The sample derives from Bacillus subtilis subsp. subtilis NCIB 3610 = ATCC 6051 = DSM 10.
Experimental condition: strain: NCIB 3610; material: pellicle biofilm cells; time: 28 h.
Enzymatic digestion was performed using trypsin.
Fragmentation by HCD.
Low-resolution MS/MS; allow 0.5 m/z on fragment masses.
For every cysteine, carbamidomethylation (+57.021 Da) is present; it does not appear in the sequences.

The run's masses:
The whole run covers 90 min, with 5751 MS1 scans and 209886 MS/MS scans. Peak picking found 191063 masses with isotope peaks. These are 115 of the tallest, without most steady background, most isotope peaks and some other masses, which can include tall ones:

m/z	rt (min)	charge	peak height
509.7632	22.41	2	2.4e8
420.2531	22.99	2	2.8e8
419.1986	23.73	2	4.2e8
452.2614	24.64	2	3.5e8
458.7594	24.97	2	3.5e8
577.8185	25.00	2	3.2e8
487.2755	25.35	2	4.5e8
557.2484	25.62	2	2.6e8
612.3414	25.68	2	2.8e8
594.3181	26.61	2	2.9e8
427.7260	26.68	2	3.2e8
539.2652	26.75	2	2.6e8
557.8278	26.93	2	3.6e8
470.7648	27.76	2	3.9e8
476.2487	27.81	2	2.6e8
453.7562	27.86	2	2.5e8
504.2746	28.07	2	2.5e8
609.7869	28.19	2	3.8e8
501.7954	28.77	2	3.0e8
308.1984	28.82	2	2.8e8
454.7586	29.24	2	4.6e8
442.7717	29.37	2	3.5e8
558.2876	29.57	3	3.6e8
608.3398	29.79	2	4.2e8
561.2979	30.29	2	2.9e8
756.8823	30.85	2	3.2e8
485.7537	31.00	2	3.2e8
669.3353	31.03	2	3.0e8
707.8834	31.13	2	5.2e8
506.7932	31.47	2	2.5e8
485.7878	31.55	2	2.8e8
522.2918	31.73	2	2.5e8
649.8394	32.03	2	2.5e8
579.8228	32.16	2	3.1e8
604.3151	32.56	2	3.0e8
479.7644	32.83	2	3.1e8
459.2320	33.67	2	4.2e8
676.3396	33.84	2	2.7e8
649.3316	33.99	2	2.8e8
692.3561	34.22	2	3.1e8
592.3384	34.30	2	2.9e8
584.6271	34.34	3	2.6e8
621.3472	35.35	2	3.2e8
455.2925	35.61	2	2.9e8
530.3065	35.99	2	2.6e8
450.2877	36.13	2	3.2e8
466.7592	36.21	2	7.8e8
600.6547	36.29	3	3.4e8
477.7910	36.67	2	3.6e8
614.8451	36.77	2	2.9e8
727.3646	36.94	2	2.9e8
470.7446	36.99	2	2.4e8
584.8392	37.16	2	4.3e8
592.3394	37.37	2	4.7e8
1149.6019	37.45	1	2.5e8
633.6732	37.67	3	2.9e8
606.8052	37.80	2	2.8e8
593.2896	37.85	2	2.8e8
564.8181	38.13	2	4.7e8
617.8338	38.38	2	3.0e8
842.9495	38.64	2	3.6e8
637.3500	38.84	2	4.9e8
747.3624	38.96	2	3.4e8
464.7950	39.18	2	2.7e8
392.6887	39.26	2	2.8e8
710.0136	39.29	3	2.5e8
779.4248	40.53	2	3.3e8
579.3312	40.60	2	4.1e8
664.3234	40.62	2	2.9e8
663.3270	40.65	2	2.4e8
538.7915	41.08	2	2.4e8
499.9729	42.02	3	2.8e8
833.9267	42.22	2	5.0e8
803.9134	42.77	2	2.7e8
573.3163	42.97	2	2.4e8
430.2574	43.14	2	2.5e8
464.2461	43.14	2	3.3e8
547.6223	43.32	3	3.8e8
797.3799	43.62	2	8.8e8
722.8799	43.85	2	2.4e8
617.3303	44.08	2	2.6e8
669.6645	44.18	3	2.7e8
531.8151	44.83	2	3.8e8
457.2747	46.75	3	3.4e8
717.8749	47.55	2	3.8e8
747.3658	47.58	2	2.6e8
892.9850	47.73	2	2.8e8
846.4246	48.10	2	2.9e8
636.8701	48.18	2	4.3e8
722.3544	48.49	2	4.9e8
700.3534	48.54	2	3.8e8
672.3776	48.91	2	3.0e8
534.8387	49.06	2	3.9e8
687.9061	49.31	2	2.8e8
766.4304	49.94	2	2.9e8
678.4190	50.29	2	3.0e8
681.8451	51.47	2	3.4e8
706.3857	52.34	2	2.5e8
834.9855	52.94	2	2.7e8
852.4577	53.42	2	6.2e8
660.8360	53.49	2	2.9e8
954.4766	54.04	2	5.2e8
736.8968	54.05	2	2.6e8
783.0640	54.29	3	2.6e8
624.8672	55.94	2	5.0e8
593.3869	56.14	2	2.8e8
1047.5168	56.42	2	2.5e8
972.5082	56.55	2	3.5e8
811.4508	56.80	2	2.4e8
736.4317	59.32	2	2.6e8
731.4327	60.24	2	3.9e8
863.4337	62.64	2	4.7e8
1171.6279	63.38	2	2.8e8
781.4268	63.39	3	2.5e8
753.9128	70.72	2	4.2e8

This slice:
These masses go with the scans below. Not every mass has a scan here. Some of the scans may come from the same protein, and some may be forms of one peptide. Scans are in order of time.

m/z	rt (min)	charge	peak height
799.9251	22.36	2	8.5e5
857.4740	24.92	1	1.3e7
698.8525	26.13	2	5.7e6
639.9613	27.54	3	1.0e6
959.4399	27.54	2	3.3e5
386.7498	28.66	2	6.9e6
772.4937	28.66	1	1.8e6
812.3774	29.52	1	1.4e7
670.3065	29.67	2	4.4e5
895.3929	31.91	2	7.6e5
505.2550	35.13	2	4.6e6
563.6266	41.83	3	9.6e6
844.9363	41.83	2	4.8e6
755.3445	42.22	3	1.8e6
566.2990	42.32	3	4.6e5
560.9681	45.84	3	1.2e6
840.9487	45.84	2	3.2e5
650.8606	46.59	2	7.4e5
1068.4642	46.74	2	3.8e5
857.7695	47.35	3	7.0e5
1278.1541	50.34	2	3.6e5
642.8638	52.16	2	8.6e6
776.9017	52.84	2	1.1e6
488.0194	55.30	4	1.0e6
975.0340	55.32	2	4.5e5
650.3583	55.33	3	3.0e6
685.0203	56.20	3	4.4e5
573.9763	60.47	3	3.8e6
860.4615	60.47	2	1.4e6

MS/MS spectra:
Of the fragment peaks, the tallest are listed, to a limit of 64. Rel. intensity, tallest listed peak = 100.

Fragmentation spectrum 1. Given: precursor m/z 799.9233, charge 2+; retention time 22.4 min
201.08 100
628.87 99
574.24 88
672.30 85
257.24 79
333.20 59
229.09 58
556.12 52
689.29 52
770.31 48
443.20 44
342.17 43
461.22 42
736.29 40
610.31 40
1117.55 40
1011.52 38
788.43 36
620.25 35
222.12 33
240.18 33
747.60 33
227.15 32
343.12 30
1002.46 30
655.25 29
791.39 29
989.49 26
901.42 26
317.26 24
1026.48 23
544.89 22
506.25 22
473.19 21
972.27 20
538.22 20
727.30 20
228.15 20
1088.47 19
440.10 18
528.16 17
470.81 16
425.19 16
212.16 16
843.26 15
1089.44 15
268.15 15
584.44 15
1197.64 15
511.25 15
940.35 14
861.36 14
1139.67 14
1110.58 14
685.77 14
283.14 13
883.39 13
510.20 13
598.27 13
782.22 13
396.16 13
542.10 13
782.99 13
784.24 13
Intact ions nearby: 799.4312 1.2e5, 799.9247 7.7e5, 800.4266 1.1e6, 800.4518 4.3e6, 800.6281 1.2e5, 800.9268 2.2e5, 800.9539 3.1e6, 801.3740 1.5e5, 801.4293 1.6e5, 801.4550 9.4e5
Putative peptide: DLNPAVQNHHGVAVK
Conf.: 0.50
Alternatives: DINPAVQNHHGVAVK - 0.50
Mass alone cannot separate the I and L versions.
From: Carbamoyl phosphate synthase arginine-specific large chain (carB, P18185)
Matched peaks (best match): 201.08 = a2 | 229.09 = b2 | 317.26 = y3 | 440.10 = b4 | 473.19 = y5 | 511.25 = b5 | 544.89 = y10^2 | 610.31 = y6 or b6 | 628.87 = y12^2 | 685.77 = y13^2 | 747.60 = y7 | 861.36 = y8 | 989.49 = y9 or b9 | 1088.47 = y10 | 1089.44 = y10 13C

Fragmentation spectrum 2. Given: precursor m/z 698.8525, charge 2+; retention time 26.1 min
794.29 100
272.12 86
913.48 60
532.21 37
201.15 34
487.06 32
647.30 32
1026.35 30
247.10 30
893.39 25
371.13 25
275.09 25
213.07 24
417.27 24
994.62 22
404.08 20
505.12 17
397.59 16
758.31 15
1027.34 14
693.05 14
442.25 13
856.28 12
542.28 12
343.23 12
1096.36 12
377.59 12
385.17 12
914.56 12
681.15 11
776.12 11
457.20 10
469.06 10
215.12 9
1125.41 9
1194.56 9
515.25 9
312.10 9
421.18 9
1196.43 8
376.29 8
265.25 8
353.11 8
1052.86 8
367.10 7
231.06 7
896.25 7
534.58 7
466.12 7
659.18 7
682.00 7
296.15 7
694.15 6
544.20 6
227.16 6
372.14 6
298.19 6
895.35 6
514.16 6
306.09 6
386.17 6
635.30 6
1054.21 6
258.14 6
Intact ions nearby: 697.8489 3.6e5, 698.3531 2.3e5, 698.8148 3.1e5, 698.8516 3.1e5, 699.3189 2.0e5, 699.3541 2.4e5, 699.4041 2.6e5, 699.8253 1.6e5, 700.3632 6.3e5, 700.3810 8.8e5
Putative peptide: GEIAYTKEEAASK
Conf.: 0.30
From: Carbamoyl phosphate synthase arginine-specific large chain (carB, P18185), if the peptide is right
Matched peaks: 272.12 = a3 | 343.23 = a4 | 353.11 = b4-H2O | 371.13 = b4 | 372.14 = b4 13C | 376.29 = y4 | 505.12 = y5 | 635.30 = b6 | 1026.35 = y9 | 1027.34 = y9 13C

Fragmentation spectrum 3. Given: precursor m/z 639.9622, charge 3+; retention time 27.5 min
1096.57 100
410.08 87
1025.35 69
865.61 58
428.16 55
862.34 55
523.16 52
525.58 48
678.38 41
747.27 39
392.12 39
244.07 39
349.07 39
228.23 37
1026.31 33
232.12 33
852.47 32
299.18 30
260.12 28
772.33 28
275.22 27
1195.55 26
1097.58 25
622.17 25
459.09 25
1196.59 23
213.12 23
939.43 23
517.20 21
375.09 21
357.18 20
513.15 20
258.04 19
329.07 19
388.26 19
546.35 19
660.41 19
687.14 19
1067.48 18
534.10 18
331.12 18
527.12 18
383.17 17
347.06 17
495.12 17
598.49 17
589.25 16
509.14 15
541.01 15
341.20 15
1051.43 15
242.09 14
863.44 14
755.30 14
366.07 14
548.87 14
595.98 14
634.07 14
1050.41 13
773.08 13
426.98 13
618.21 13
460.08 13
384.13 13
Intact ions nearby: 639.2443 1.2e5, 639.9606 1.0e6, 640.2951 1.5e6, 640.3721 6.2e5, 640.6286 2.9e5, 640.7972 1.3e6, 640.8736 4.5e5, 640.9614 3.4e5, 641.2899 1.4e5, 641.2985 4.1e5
Putative peptide: STGEGMCVAYDSNSALKK
Conf.: 0.99
From: Carbamoyl phosphate synthase arginine-specific large chain (carB, P18185)
Matched peaks: 258.04 = y2-NH3 | 275.22 = y2 | 347.06 = a4 | 375.09 = b4 | 388.26 = y3 | 459.09 = y4 | 513.15 = y9^2 | 546.35 = y5 | 548.87 = y10^2 | 598.49 = y11^2 | 634.07 = parent-H2O^3 | 660.41 = y6 | 678.38 = y12^2 | 687.14 = b13^2 | 747.27 = y7 | 772.33 = y14^2 | 862.34 = y8 | 863.44 = y8 13C | 865.61 = y16^2 | 1025.35 = y9 | 1026.31 = y9 13C | 1096.57 = y10 | 1097.58 = y10 13C | 1195.55 = y11 | 1196.59 = y11 13C

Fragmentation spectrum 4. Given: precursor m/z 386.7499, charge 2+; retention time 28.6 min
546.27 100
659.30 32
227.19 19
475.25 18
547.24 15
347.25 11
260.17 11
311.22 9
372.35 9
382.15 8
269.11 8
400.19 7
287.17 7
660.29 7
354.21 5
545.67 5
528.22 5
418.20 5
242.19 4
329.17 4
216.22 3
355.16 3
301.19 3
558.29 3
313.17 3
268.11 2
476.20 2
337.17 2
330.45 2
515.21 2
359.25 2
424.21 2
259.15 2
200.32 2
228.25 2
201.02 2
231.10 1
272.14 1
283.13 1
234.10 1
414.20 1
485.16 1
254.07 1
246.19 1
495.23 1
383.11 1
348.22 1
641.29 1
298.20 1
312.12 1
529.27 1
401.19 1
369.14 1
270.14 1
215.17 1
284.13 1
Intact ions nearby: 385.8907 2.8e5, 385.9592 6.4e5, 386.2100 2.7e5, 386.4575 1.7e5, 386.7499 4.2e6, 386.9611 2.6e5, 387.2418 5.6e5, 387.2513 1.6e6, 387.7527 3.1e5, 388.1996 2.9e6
Putative peptide: LLAGASLK
Conf.: 0.99
From: Carbamoyl phosphate synthase arginine-specific large chain (carB, P18185)
Matched peaks: 227.19 = b2 | 242.19 = y2-H2O | 260.17 = y2 | 329.17 = y3-H2O | 347.25 = y3 | 355.16 = b4 | 400.19 = y4-H2O | 418.20 = y4 | 475.25 = y5 | 476.20 = y5 13C | 528.22 = y6-H2O | 546.27 = y6 | 547.24 = y6 13C | 659.30 = y7 | 660.29 = y7 13C

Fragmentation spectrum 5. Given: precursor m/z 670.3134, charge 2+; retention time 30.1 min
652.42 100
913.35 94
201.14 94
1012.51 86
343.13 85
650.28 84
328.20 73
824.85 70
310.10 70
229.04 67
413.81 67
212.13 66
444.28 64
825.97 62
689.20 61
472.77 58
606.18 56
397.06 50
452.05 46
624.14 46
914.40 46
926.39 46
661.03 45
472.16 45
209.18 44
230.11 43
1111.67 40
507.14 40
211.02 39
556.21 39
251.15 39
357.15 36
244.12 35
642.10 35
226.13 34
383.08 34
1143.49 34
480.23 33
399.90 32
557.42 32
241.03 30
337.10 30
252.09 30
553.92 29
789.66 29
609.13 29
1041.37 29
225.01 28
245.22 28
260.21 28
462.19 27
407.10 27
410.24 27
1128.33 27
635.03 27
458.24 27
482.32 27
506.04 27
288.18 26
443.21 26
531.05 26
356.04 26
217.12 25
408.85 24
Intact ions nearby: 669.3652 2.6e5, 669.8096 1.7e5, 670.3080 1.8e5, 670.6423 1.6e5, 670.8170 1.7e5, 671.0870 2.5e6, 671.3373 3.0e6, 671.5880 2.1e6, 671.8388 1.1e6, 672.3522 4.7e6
Putative peptide: IVDTCAAEFDAK
Conf.: 0.75
From: Carbamoyl phosphate synthase arginine-specific large chain (carB, P18185), if the peptide is right
Matched peaks: 310.10 = b3-H2O | 328.20 = b3 | 462.19 = y4-H2O | 480.23 = y4 | 609.13 = y5 | 661.03 = parent-H2O^2 | 1012.51 = y9

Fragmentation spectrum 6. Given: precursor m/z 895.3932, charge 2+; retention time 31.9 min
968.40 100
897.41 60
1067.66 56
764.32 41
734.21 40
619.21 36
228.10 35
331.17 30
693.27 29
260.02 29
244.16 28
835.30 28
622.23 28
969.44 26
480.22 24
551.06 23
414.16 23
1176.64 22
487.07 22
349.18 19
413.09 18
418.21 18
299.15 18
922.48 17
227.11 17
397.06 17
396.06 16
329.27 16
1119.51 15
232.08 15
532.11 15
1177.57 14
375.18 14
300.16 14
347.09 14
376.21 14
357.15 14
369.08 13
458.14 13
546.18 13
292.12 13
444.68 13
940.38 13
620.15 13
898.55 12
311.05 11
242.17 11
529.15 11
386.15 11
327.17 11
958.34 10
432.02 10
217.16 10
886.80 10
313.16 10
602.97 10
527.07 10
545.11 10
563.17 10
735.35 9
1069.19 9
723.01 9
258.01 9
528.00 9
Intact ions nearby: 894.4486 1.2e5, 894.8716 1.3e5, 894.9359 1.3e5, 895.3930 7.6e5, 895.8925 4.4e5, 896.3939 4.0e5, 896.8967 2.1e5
Compared with scan 3, the neutral mass is about 128.09 Da lighter. Recurring here: scan 3's b4. Shifted by that mass: scan 3's y3 to 260.02 (y2 here), y4 to 331.17 (y3 here), y5 to 418.21 (y4 here), y6 to 532.11 (y5 here), y7 to 619.21 (y6 here).
Putative peptide: STGEGMCVAYDSNSALK
Conf.: 0.99
From: Carbamoyl phosphate synthase arginine-specific large chain (carB, P18185)
Matched peaks: 228.10 = b3-H2O | 242.17 = y2-H2O | 260.02 = y2 | 313.16 = y3-H2O | 331.17 = y3 | 347.09 = a4 | 357.15 = b4-H2O | 375.18 = b4 | 414.16 = b5-H2O | 418.21 = y4 | 432.02 = b5 | 532.11 = y5 | 545.11 = b6-H2O | 563.17 = b6 | 619.21 = y6 | 620.15 = y6 13C | 723.01 = b7 | 734.21 = y7 | 735.35 = y7 13C | 897.41 = y8 | 898.55 = y8 13C | 968.40 = y9 | 969.44 = y9 13C | 1067.66 = y10

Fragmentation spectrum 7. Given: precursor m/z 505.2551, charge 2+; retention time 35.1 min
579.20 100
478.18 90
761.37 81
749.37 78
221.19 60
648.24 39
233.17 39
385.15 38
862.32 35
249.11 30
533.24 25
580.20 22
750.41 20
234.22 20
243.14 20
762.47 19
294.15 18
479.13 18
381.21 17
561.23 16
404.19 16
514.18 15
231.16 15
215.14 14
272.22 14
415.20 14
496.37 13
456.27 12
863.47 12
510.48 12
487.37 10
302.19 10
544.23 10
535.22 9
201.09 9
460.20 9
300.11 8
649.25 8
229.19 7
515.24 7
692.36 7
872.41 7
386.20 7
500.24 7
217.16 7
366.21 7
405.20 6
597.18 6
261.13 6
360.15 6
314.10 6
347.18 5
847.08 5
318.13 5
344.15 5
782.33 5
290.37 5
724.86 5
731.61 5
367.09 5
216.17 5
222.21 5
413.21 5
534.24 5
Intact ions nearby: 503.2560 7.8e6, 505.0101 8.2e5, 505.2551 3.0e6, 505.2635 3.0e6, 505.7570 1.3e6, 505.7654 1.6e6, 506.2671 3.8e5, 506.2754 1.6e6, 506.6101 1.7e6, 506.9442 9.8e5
Putative peptide: EMGITPSFK
Conf.: 0.99
From: Carbamoyl phosphate synthase arginine-specific large chain (carB, P18185)
Matched peaks: 233.17 = a2 | 243.14 = b2-H2O | 261.13 = b2 | 294.15 = y2 | 300.11 = b3-H2O | 318.13 = b3 | 381.21 = y3 | 413.21 = b4-H2O | 460.20 = y4-H2O | 478.18 = y4 | 479.13 = y4 13C | 496.37 = parent-H2O^2 | 514.18 = b5-H2O | 515.24 = b5-H2O 13C | 561.23 = y5-H2O | 579.20 = y5 | 580.20 = y5 13C | 692.36 = y6 | 749.37 = y7 | 750.41 = y7 13C

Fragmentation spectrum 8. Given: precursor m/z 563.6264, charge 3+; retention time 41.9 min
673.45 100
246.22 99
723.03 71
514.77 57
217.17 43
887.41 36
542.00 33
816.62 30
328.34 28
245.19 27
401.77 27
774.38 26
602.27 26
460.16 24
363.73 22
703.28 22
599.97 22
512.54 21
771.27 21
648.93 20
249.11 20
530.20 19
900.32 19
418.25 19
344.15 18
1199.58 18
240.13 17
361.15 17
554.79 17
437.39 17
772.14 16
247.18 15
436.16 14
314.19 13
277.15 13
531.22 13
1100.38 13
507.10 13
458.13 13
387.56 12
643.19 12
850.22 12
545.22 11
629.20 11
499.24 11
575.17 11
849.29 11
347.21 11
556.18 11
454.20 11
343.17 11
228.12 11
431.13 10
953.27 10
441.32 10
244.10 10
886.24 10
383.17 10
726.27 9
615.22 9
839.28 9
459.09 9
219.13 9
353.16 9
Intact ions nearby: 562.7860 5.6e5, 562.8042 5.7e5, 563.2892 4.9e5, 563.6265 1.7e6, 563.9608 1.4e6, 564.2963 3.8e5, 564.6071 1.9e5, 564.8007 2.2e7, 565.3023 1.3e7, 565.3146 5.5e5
Putative peptide: FPVFSSHAIQDVDVK
Conf.: 0.99
From: Carbamoyl phosphate synthase arginine-specific large chain (carB, P18185)
Matched peaks: 217.17 = a2 | 245.19 = b2 | 246.22 = y2 | 344.15 = b3 | 361.15 = y3 | 401.77 = b7^2 | 437.39 = b8^2 | 460.16 = y4 | 514.77 = y14^3 | 556.18 = y10^2 | 575.17 = y5 | 599.97 = y11^2 | 615.22 = b11^2 | 673.45 = y12^2 | 703.28 = y6 | 723.03 = y13^2 | 771.27 = y14^2 | 887.41 = y8

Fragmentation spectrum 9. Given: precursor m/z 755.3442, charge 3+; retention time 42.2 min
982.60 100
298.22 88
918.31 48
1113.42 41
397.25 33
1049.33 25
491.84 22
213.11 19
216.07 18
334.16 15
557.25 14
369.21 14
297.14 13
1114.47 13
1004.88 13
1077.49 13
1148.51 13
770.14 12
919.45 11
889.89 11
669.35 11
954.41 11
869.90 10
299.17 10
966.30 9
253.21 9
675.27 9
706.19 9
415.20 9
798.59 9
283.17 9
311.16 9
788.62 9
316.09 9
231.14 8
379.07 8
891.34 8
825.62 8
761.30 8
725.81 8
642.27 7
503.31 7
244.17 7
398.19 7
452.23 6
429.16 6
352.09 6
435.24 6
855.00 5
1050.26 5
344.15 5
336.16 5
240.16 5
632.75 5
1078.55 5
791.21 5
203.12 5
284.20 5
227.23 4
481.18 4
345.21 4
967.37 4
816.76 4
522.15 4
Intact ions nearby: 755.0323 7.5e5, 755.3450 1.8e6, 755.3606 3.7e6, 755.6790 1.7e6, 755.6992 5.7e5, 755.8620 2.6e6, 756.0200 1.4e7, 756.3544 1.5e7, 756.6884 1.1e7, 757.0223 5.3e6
Putative peptide: TNYFYSTYFGETDGDISRK
Conf.: 0.90
From: Carbamoyl phosphate synthase arginine-specific large chain (carB, P18185)
Matched peaks: 216.07 = b2 | 379.07 = b3 | 503.31 = y4 | 675.27 = y6 | 788.62 = y14^2 | 869.90 = y15^2 | 891.34 = y8 | 1077.49 = y10 | 1078.55 = y10 13C

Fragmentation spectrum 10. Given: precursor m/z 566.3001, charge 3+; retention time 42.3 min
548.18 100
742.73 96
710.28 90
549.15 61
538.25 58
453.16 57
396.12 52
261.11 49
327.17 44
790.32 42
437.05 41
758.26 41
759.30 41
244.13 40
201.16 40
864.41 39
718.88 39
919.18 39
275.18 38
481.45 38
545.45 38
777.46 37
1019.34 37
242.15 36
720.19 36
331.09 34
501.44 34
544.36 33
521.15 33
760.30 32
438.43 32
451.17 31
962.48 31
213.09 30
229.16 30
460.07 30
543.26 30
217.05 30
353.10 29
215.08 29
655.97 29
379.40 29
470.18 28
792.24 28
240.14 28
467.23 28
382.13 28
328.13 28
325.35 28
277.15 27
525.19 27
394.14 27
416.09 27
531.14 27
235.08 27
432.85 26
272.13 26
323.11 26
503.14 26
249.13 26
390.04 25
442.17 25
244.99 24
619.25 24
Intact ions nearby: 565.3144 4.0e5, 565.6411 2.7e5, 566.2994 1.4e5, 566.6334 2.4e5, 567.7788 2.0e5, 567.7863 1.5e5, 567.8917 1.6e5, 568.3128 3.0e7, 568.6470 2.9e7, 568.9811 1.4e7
Putative peptide: LM(ox)EAGSDLSFELLKK
Conf.: 0.99
From: Carbamoyl phosphate synthase arginine-specific large chain (carB, P18185)
Matched peaks: 261.11 = b2 | 275.18 = y2 | 390.04 = b3 | 394.14 = y10^3 | 432.85 = y7^2 | 501.44 = y4 | 525.19 = b10-H2O^2 | 619.25 = y11^2 | 718.88 = y13^2 | 720.19 = b7 | 777.46 = y6 | 792.24 = y14^2 | 864.41 = y7

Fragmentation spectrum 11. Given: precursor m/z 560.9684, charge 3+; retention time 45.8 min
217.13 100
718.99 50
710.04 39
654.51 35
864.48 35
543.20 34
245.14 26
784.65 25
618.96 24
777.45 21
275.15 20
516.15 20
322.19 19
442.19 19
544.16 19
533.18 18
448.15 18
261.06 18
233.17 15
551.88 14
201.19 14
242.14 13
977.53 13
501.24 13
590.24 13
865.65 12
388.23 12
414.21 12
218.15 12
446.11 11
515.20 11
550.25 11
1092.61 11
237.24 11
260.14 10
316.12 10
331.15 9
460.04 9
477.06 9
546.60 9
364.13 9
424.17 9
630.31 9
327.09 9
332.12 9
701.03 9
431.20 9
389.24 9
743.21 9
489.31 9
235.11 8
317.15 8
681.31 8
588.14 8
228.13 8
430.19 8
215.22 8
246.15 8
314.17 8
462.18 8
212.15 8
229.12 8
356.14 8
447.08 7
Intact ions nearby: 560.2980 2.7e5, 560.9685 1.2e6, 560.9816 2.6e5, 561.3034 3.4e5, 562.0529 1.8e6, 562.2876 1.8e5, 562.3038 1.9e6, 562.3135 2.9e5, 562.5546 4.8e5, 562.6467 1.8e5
Against scan 10, the neutral mass is about 16.00 Da lighter. Recurring here: scan 10's y2, y4, y6, y7, y11^2 and y13^2. Shifted by that mass, divided by the ion's charge: scan 10's b2 to 245.14, y14^2 to 784.65.
Putative peptide: LMEAGSDLSFELLKK
Conf.: 0.99
From: Carbamoyl phosphate synthase arginine-specific large chain (carB, P18185)
Matched peaks: 217.13 = a2 | 245.14 = b2 | 275.15 = y2 | 356.14 = b3-H2O | 388.23 = y3 | 489.31 = y8^2 | 501.24 = y4 | 590.24 = y10^2 | 618.96 = y11^2 | 630.31 = y5 | 654.51 = y12^2 | 710.04 = y13-H2O^2 | 718.99 = y13^2 | 777.45 = y6 | 784.65 = y14^2 | 864.48 = y7 | 865.65 = y7 13C | 977.53 = y8 | 1092.61 = y9

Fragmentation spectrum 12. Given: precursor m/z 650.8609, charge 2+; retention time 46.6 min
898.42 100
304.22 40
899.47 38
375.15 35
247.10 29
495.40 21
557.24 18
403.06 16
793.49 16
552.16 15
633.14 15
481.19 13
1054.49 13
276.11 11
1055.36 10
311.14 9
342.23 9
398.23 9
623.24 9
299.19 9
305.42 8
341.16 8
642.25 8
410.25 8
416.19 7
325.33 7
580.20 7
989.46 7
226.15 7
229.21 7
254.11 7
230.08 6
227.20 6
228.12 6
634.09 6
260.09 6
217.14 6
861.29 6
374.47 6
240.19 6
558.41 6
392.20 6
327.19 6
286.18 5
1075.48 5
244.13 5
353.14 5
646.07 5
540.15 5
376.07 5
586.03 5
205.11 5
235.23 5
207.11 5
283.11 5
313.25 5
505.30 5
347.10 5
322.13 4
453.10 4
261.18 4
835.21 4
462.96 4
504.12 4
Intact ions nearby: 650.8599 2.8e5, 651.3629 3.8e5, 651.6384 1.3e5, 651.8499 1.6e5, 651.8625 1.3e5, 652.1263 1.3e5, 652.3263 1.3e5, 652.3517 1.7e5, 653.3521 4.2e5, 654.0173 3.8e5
Putative peptide: VM(ox)GVPMIPLATR
Conf.: 0.99
From: Carbamoyl phosphate synthase arginine-specific large chain (carB, P18185)
Matched peaks: 247.10 = b2 | 276.11 = y2 | 286.18 = b3-H2O | 304.22 = b3 | 347.10 = y3 | 375.15 = a4 | 403.06 = b4 | 540.15 = y5-NH3 | 557.24 = y5 | 558.41 = y5 13C | 898.42 = y8 | 899.47 = y8 13C | 1054.49 = y10 | 1055.36 = y10 13C

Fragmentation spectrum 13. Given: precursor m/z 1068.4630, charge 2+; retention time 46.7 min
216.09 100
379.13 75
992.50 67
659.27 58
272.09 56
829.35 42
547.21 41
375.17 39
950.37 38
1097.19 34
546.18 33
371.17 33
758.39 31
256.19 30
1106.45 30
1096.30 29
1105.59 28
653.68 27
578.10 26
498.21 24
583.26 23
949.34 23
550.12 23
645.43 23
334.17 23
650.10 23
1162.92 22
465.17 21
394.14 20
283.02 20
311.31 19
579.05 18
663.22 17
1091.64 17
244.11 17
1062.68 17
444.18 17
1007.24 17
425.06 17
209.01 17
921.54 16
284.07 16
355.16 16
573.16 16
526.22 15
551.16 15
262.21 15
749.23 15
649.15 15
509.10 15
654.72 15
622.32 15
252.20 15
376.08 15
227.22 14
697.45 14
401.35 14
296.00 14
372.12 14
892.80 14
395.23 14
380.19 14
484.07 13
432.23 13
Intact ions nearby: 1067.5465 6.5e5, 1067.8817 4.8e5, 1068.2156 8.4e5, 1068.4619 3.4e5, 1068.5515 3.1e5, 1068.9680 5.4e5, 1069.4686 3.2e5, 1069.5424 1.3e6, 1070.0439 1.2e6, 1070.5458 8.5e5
Relative to scan 9, the neutral mass is about 128.10 Da lighter. The peaks in common include that scan's b2 and b3. Shifted by that mass: scan 9's y4 to 375.17 (y3 here), y6 to 547.21 (y5 here), y10 to 949.34 (y9 here).
Putative peptide: TNYFYSTYFGETDGDISR
Conf.: 0.99
From: Carbamoyl phosphate synthase arginine-specific large chain (carB, P18185)
Matched peaks: 216.09 = b2 | 244.11 = y2-H2O | 262.21 = y2 | 375.17 = y3 | 376.08 = y3 13C | 379.13 = b3 | 380.19 = b3 13C | 498.21 = a4 | 509.10 = b4-NH3 | 526.22 = b4 | 547.21 = y5 | 949.34 = y9 | 1096.30 = y10

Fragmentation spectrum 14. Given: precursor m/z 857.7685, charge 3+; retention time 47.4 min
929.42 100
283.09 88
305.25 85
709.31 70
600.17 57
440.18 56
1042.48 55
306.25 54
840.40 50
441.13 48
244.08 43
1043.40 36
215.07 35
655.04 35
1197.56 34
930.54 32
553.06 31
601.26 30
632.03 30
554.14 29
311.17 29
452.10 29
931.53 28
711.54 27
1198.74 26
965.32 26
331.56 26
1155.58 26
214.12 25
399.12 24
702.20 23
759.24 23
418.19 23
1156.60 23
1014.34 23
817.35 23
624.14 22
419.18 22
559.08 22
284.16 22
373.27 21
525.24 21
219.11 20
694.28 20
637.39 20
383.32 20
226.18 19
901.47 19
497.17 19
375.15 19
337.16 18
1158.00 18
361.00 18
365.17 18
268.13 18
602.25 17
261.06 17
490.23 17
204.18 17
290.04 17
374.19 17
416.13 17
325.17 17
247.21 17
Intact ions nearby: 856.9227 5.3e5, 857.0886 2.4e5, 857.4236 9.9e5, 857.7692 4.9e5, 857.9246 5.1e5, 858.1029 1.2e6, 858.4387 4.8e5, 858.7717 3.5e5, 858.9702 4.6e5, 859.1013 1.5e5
Putative peptide: AGVHSGDSFAILPGPSITSGLQQGM(ox)K
Conf.: 0.90
From: Carbamoyl phosphate synthase arginine-specific large chain (carB, P18185)
Matched peaks: 337.16 = a4 | 365.17 = b4 | 452.10 = b5 | 624.14 = b7 | 632.03 = y12^2 | 709.31 = y14^2 | 840.40 = b9-H2O | 929.42 = b10 | 930.54 = b10 13C | 965.32 = y9 | 1042.48 = b11 | 1043.40 = b11 13C | 1155.58 = b12 | 1156.60 = b12 13C

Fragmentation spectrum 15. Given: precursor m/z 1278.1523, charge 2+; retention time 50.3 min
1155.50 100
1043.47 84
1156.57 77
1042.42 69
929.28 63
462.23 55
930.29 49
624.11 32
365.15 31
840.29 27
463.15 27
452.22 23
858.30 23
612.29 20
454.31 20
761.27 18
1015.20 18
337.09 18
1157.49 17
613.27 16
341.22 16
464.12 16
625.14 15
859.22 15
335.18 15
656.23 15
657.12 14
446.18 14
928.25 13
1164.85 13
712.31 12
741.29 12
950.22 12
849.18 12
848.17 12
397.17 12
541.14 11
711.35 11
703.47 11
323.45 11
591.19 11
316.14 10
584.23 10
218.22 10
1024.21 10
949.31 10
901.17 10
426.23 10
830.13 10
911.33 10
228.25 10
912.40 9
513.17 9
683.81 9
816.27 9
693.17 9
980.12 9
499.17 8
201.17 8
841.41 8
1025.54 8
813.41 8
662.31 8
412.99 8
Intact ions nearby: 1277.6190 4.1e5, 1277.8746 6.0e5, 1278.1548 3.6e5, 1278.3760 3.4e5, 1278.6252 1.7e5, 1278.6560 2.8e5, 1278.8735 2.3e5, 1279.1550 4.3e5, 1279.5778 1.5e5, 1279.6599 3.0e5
Against scan 14, the neutral mass is about 15.99 Da lighter. Recurring here: scan 14's b4, b5, b7, b10, b11 and b12. Moved by the same mass: that scan's y9 to 949.31.
Putative peptide: AGVHSGDSFAILPGPSITSGLQQGMK
Conf.: 0.99
From: Carbamoyl phosphate synthase arginine-specific large chain (carB, P18185)
Matched peaks: 335.18 = y3 | 337.09 = a4 | 365.15 = b4 | 446.18 = y4-NH3 | 452.22 = b5 | 463.15 = y4 | 591.19 = y5 | 624.11 = b7 | 625.14 = b7 13C | 693.17 = b8-H2O | 711.35 = b8 | 761.27 = y7 | 840.29 = b9-H2O | 841.41 = b9-H2O 13C | 858.30 = b9 | 859.22 = b9 13C | 911.33 = b10-H2O | 929.28 = b10 | 949.31 = y9 | 1042.42 = b11 | 1043.47 = y21-H2O^2 | 1155.50 = b12 | 1156.57 = b12 13C

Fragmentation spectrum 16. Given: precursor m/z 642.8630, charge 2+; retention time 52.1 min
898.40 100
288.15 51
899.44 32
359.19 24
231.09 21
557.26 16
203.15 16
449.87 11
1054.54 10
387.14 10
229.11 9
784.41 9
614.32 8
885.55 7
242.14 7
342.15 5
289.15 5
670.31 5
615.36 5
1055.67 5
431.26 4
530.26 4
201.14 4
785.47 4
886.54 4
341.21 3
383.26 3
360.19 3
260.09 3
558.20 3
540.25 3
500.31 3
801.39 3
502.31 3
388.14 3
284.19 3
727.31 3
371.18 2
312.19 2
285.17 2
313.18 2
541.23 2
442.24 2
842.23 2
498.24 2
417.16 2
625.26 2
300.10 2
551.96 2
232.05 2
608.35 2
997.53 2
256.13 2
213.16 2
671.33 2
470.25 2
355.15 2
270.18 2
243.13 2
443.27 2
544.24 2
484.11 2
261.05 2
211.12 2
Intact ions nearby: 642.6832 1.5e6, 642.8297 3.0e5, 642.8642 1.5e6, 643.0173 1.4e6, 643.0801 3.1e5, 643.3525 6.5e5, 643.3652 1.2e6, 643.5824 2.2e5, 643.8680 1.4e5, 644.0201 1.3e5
Relative to scan 12, this peptide measures about 16.00 Da lighter. Shared peaks include scan 12's y5, y8 and y10. Moved by the same mass: that scan's b2 to 231.09, b3 to 288.15, b4 to 387.14.
Putative peptide: VMGVPMIPLATR
Conf.: 0.99
From: Carbamoyl phosphate synthase arginine-specific large chain (carB, P18185)
Matched peaks: 203.15 = a2 | 231.09 = b2 | 260.09 = a3 | 288.15 = b3 | 359.19 = a4 | 387.14 = b4 | 388.14 = b4 13C | 442.24 = y4-H2O | 449.87 = y8^2 | 540.25 = y5-NH3 | 557.26 = y5 | 558.20 = y5 13C | 670.31 = y6 | 671.33 = y6 13C | 784.41 = y7-NH3 | 785.47 = y7-NH3 13C | 801.39 = y7 | 898.40 = y8 | 899.44 = y8 13C | 1054.54 = y10 | 1055.67 = y10 13C

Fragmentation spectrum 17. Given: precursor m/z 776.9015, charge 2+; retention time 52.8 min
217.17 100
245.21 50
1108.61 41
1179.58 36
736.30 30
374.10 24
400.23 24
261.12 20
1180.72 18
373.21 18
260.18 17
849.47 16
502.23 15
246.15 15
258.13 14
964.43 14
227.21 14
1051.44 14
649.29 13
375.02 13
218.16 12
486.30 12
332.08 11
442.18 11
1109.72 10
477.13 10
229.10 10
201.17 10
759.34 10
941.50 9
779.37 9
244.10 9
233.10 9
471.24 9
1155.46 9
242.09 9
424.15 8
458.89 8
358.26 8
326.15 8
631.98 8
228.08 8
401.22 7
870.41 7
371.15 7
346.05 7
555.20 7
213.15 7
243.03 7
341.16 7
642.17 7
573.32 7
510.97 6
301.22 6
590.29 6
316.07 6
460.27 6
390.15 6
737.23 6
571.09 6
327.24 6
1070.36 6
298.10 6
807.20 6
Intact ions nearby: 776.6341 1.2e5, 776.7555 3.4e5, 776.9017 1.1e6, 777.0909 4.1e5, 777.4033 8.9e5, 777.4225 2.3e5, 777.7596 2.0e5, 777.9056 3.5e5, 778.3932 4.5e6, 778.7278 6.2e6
Compared with scan 11, the neutral mass is about 128.09 Da lighter. Recurring here: that scan's b2. Shifted by that mass: scan 11's y3 to 260.18 (y2 here), y4 to 373.21 (y3 here), y6 to 649.29 (y5 here), y7 to 736.30 (y6 here), y8 to 849.47 (y7 here).
Putative peptide: LMEAGSDLSFELLK
Conf.: 0.99
From: Carbamoyl phosphate synthase arginine-specific large chain (carB, P18185)
Matched peaks: 217.17 = a2 | 227.21 = b2-H2O | 242.09 = y2-H2O | 245.21 = b2 | 260.18 = y2 | 346.05 = a3 | 373.21 = y3 | 374.10 = b3 | 502.23 = b5 or y4 | 571.09 = b6-H2O | 590.29 = y11^2 | 649.29 = y5 | 736.30 = y6 | 737.23 = y6 13C | 849.47 = y7 | 964.43 = y8 | 1051.44 = b10 or y9 | 1108.61 = y10 | 1109.72 = y10 13C | 1179.58 = y11 | 1180.72 = y11 13C

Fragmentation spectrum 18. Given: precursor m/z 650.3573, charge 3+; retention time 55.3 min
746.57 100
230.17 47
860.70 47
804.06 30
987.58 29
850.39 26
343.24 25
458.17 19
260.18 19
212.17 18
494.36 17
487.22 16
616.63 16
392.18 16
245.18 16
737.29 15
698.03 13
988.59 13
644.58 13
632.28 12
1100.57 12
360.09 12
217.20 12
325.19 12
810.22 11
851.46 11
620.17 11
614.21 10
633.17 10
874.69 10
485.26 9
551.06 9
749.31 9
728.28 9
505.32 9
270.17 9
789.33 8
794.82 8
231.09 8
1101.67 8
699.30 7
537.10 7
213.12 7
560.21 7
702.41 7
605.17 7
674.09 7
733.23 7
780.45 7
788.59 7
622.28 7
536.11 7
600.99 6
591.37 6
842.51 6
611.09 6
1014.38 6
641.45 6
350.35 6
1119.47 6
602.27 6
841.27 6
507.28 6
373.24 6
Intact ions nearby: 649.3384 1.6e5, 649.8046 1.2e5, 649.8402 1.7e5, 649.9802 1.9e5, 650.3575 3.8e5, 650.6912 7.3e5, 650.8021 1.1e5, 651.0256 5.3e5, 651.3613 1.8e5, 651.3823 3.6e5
Putative peptide: TKIDPFFLHTFDNIIK
Conf.: 0.99
From: Carbamoyl phosphate synthase arginine-specific large chain (carB, P18185)
Matched peaks: 212.17 = b2-H2O | 230.17 = b2 | 260.18 = y2 | 325.19 = b3-H2O | 343.24 = b3 | 373.24 = y3 | 458.17 = b4 | 485.26 = y8-H2O^2 | 487.22 = y4 | 494.36 = y8^2 | 551.06 = y9^2 | 600.99 = b10^2 | 602.27 = y5 | 644.58 = parent-H2O^3 | 698.03 = y11^2 | 702.41 = b6 | 746.57 = y12^2 | 749.31 = y6 | 789.33 = b13^2 | 804.06 = y13^2 | 850.39 = y7 | 851.46 = y7 13C | 860.70 = y14^2 | 987.58 = y8 | 988.59 = y8 13C | 1100.57 = y9 | 1101.67 = y9 13C

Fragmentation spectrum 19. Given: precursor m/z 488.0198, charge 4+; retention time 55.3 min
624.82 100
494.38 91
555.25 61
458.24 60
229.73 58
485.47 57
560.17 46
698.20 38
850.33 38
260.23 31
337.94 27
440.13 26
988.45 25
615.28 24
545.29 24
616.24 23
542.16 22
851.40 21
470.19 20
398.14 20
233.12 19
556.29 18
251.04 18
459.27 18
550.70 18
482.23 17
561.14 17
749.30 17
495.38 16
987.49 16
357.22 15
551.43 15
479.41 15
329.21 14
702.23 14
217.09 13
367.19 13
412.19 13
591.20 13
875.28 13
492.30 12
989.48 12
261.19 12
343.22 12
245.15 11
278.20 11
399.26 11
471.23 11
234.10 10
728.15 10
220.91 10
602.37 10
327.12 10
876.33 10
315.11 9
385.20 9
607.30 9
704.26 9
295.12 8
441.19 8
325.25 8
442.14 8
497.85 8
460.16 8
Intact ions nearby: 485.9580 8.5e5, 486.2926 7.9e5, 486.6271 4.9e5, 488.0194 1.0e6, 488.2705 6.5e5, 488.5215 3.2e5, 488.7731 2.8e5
Same neutral mass as scan 18, at another charge and at about the same time. The peaks in common include that scan's b6, y2, y5, y6, y7, y8, y8^2 and y11^2.
Putative peptide: TKIDPFFLHTFDNIIK
Conf.: 0.99
From: Carbamoyl phosphate synthase arginine-specific large chain (carB, P18185)
Matched peaks: 229.73 = b4^2 | 260.23 = y2 | 278.20 = b5^2 | 315.11 = a3 | 325.25 = b3-H2O | 343.22 = b3 | 440.13 = b4-H2O | 441.19 = b4-H2O 13C | 458.24 = b4 | 459.27 = b4 13C | 494.38 = y8^2 | 550.70 = y9^2 or b9^2 | 555.25 = b5 | 556.29 = b5 13C | 602.37 = y5 | 624.82 = y10^2 | 698.20 = y11^2 | 702.23 = b6 | 749.30 = y6 | 850.33 = y7 | 851.40 = y7 13C | 987.49 = y8

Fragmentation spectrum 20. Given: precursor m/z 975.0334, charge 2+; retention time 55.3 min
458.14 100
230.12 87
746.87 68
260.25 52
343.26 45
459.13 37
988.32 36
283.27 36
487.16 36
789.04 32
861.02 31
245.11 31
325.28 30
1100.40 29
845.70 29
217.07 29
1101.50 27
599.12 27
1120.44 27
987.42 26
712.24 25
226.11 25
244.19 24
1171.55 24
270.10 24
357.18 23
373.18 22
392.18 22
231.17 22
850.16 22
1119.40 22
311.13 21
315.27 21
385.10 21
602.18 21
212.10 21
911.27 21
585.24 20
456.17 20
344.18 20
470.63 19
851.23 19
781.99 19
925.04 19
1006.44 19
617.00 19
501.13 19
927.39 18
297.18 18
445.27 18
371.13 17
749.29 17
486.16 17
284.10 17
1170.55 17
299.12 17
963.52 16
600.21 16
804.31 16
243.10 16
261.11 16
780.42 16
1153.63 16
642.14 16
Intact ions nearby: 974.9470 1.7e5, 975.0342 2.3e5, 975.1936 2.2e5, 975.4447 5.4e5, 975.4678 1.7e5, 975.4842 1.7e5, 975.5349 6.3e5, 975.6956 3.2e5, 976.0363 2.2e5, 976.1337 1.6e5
The same neutral mass as scan 19, in a different charge state and at about the same time. The peaks in common include scan 19's b3, b4, y2, y5, y6, y7 and y8.
Putative peptide: TKIDPFFLHTFDNIIK
Conf.: 0.99
From: Carbamoyl phosphate synthase arginine-specific large chain (carB, P18185)
Matched peaks: 212.10 = b2-H2O | 230.12 = b2 | 243.10 = y2-NH3 | 260.25 = y2 | 315.27 = a3 | 325.28 = b3-H2O | 343.26 = b3 | 373.18 = y3 | 458.14 = b4 | 459.13 = b4 13C | 487.16 = y4 | 585.24 = y5-NH3 | 602.18 = y5 | 746.87 = y12^2 | 749.29 = y6 | 789.04 = b13^2 | 850.16 = y7 | 987.42 = y8 | 1100.40 = y9

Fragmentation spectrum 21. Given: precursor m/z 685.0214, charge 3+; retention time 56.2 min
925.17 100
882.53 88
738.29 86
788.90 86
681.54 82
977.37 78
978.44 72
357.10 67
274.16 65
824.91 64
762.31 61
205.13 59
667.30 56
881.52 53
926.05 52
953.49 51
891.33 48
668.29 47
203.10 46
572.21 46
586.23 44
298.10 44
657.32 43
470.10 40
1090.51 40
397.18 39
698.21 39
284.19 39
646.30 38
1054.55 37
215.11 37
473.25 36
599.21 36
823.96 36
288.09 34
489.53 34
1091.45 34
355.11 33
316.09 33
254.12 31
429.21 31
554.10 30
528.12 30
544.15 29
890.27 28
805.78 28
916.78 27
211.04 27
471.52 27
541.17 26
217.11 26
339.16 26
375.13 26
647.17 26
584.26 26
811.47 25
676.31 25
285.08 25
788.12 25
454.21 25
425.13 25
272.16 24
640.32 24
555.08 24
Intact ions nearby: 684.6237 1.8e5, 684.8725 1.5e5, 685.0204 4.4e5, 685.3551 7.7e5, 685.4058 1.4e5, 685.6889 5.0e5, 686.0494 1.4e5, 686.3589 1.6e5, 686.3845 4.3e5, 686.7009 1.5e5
Putative peptide: GFSDATIASLISKTEEEVR
Conf.: 0.99
From: Carbamoyl phosphate synthase arginine-specific large chain (carB, P18185)
Matched peaks: 205.13 = b2 | 274.16 = y2 | 646.30 = b13^2 or y11^2 | 681.54 = y12^2 | 738.29 = y13^2 | 762.31 = y6 | 788.90 = y14^2 | 823.96 = y15^2 | 881.52 = y16^2 | 890.27 = y7 or b17^2 | 925.17 = y17^2 | 977.37 = y8 | 1090.51 = y9 | 1091.45 = y9 13C

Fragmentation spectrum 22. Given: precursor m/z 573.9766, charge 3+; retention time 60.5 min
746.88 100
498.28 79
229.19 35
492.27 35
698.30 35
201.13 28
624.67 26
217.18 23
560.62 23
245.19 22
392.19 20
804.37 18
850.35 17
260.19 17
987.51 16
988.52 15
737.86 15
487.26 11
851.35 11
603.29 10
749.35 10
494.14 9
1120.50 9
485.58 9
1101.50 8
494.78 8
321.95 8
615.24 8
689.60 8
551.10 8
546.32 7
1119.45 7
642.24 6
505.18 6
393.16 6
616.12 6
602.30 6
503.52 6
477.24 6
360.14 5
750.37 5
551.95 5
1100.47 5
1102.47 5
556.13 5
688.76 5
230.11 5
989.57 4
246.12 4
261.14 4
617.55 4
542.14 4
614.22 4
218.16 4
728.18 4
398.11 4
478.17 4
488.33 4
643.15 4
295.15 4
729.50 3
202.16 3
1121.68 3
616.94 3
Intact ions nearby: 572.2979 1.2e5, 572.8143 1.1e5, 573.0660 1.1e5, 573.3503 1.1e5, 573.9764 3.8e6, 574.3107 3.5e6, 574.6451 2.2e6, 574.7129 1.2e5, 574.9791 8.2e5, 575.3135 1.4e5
Against scan 18, the neutral mass is about 229.14 Da lighter. Recurring here: scan 18's y4, y6, y7, y8, y8^2, y11^2, y12^2 and y13^2. Moved by the same mass: that scan's b4 to 229.19 (b2 here).
Putative peptide: IDPFFLHTFDNIIK
Conf.: 0.99
From: Carbamoyl phosphate synthase arginine-specific large chain (carB, P18185)
Matched peaks: 201.13 = a2 | 229.19 = b2 | 260.19 = y2 | 477.24 = b8-H2O^2 | 487.26 = y4 | 488.33 = y4 13C | 494.14 = y8^2 | 498.28 = y12^3 | 603.29 = b5-NH3 | 624.67 = y10^2 | 698.30 = y11^2 | 737.86 = y12-NH3^2 or y12-H2O^2 | 746.88 = y12^2 | 749.35 = y6 | 750.37 = y6 13C | 804.37 = y13^2 | 850.35 = y7 | 851.35 = y7 13C | 987.51 = y8

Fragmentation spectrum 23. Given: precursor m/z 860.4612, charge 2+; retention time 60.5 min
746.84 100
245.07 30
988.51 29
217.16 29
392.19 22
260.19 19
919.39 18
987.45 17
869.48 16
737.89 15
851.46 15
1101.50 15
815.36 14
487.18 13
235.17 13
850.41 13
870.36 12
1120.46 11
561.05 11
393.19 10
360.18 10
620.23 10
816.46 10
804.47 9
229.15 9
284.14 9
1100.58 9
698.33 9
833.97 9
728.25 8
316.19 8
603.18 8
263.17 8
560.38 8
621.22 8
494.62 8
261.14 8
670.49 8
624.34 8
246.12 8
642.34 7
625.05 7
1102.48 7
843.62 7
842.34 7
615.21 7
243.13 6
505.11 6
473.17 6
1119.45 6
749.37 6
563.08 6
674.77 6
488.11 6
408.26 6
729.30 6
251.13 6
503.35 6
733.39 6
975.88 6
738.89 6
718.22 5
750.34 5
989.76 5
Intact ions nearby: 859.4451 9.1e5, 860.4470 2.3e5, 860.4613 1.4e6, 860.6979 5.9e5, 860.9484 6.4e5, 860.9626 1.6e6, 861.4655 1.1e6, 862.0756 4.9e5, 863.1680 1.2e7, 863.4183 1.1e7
Same neutral mass as scan 22, at another charge and at about the same time. Recurring here: that scan's y2, y4, y6, y7, y8, y10^2, y11^2 and y12^2.
Putative peptide: IDPFFLHTFDNIIK
Conf.: 0.99
From: Carbamoyl phosphate synthase arginine-specific large chain (carB, P18185)
Matched peaks: 229.15 = b2 | 243.13 = y2-NH3 | 260.19 = y2 | 473.17 = b4 | 487.18 = y4 | 488.11 = y4 13C | 603.18 = b5-NH3 | 620.23 = b5 | 624.34 = y10^2 | 698.33 = y11^2 | 733.39 = b6 | 746.84 = y12^2 | 749.37 = y6 | 850.41 = y7 | 851.46 = parent-H2O^2 | 987.45 = y8 | 1100.58 = y9

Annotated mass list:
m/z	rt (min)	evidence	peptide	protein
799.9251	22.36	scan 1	DLNPAVQNHHGVAVK (I or L uncertain)	carB
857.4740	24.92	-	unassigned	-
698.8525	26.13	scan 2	GEIAYTKEEAASK (only a guess)	carB, if the peptide is right
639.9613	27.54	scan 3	STGEGMCVAYDSNSALKK	carB
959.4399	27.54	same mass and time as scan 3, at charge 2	STGEGMCVAYDSNSALKK	carB
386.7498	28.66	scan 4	LLAGASLK	carB
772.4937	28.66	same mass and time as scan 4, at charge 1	LLAGASLK	carB
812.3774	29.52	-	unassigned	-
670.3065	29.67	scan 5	IVDTCAAEFDAK (uncertain)	carB, if the peptide is right
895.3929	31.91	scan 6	STGEGMCVAYDSNSALK	carB
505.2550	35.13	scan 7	EMGITPSFK	carB
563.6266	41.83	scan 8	FPVFSSHAIQDVDVK	carB
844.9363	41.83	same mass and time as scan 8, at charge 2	FPVFSSHAIQDVDVK	carB
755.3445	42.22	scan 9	TNYFYSTYFGETDGDISRK	carB
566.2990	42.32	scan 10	LM(ox)EAGSDLSFELLKK	carB
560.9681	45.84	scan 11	LMEAGSDLSFELLKK	carB
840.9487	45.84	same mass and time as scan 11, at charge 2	LMEAGSDLSFELLKK	carB
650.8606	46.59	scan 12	VM(ox)GVPMIPLATR	carB
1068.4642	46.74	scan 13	TNYFYSTYFGETDGDISR	carB
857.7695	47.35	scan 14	AGVHSGDSFAILPGPSITSGLQQGM(ox)K	carB
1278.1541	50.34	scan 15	AGVHSGDSFAILPGPSITSGLQQGMK	carB
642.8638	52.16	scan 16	VMGVPMIPLATR	carB
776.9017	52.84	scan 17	LMEAGSDLSFELLK	carB
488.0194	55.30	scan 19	TKIDPFFLHTFDNIIK	carB
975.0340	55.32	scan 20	TKIDPFFLHTFDNIIK	carB
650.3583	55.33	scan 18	TKIDPFFLHTFDNIIK	carB
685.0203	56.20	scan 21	GFSDATIASLISKTEEEVR	carB
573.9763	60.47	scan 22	IDPFFLHTFDNIIK	carB
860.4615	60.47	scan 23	IDPFFLHTFDNIIK	carB

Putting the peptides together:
- Scans 1, 3, 4, 6, 7, 8, 9, 10, 11, 12, 13, 14, 15, 16, 17, 18, 19, 20, 21, 22 and 23: 15 peptides of Carbamoyl phosphate synthase arginine-specific large chain (carB, P18185). These scans cover residues 452-467, 472-486, 491-509, 514-522, 535-553, 778-803, 849-898 and 905-922 of its 1030 residues. Scans 2 and 5 may belong here too.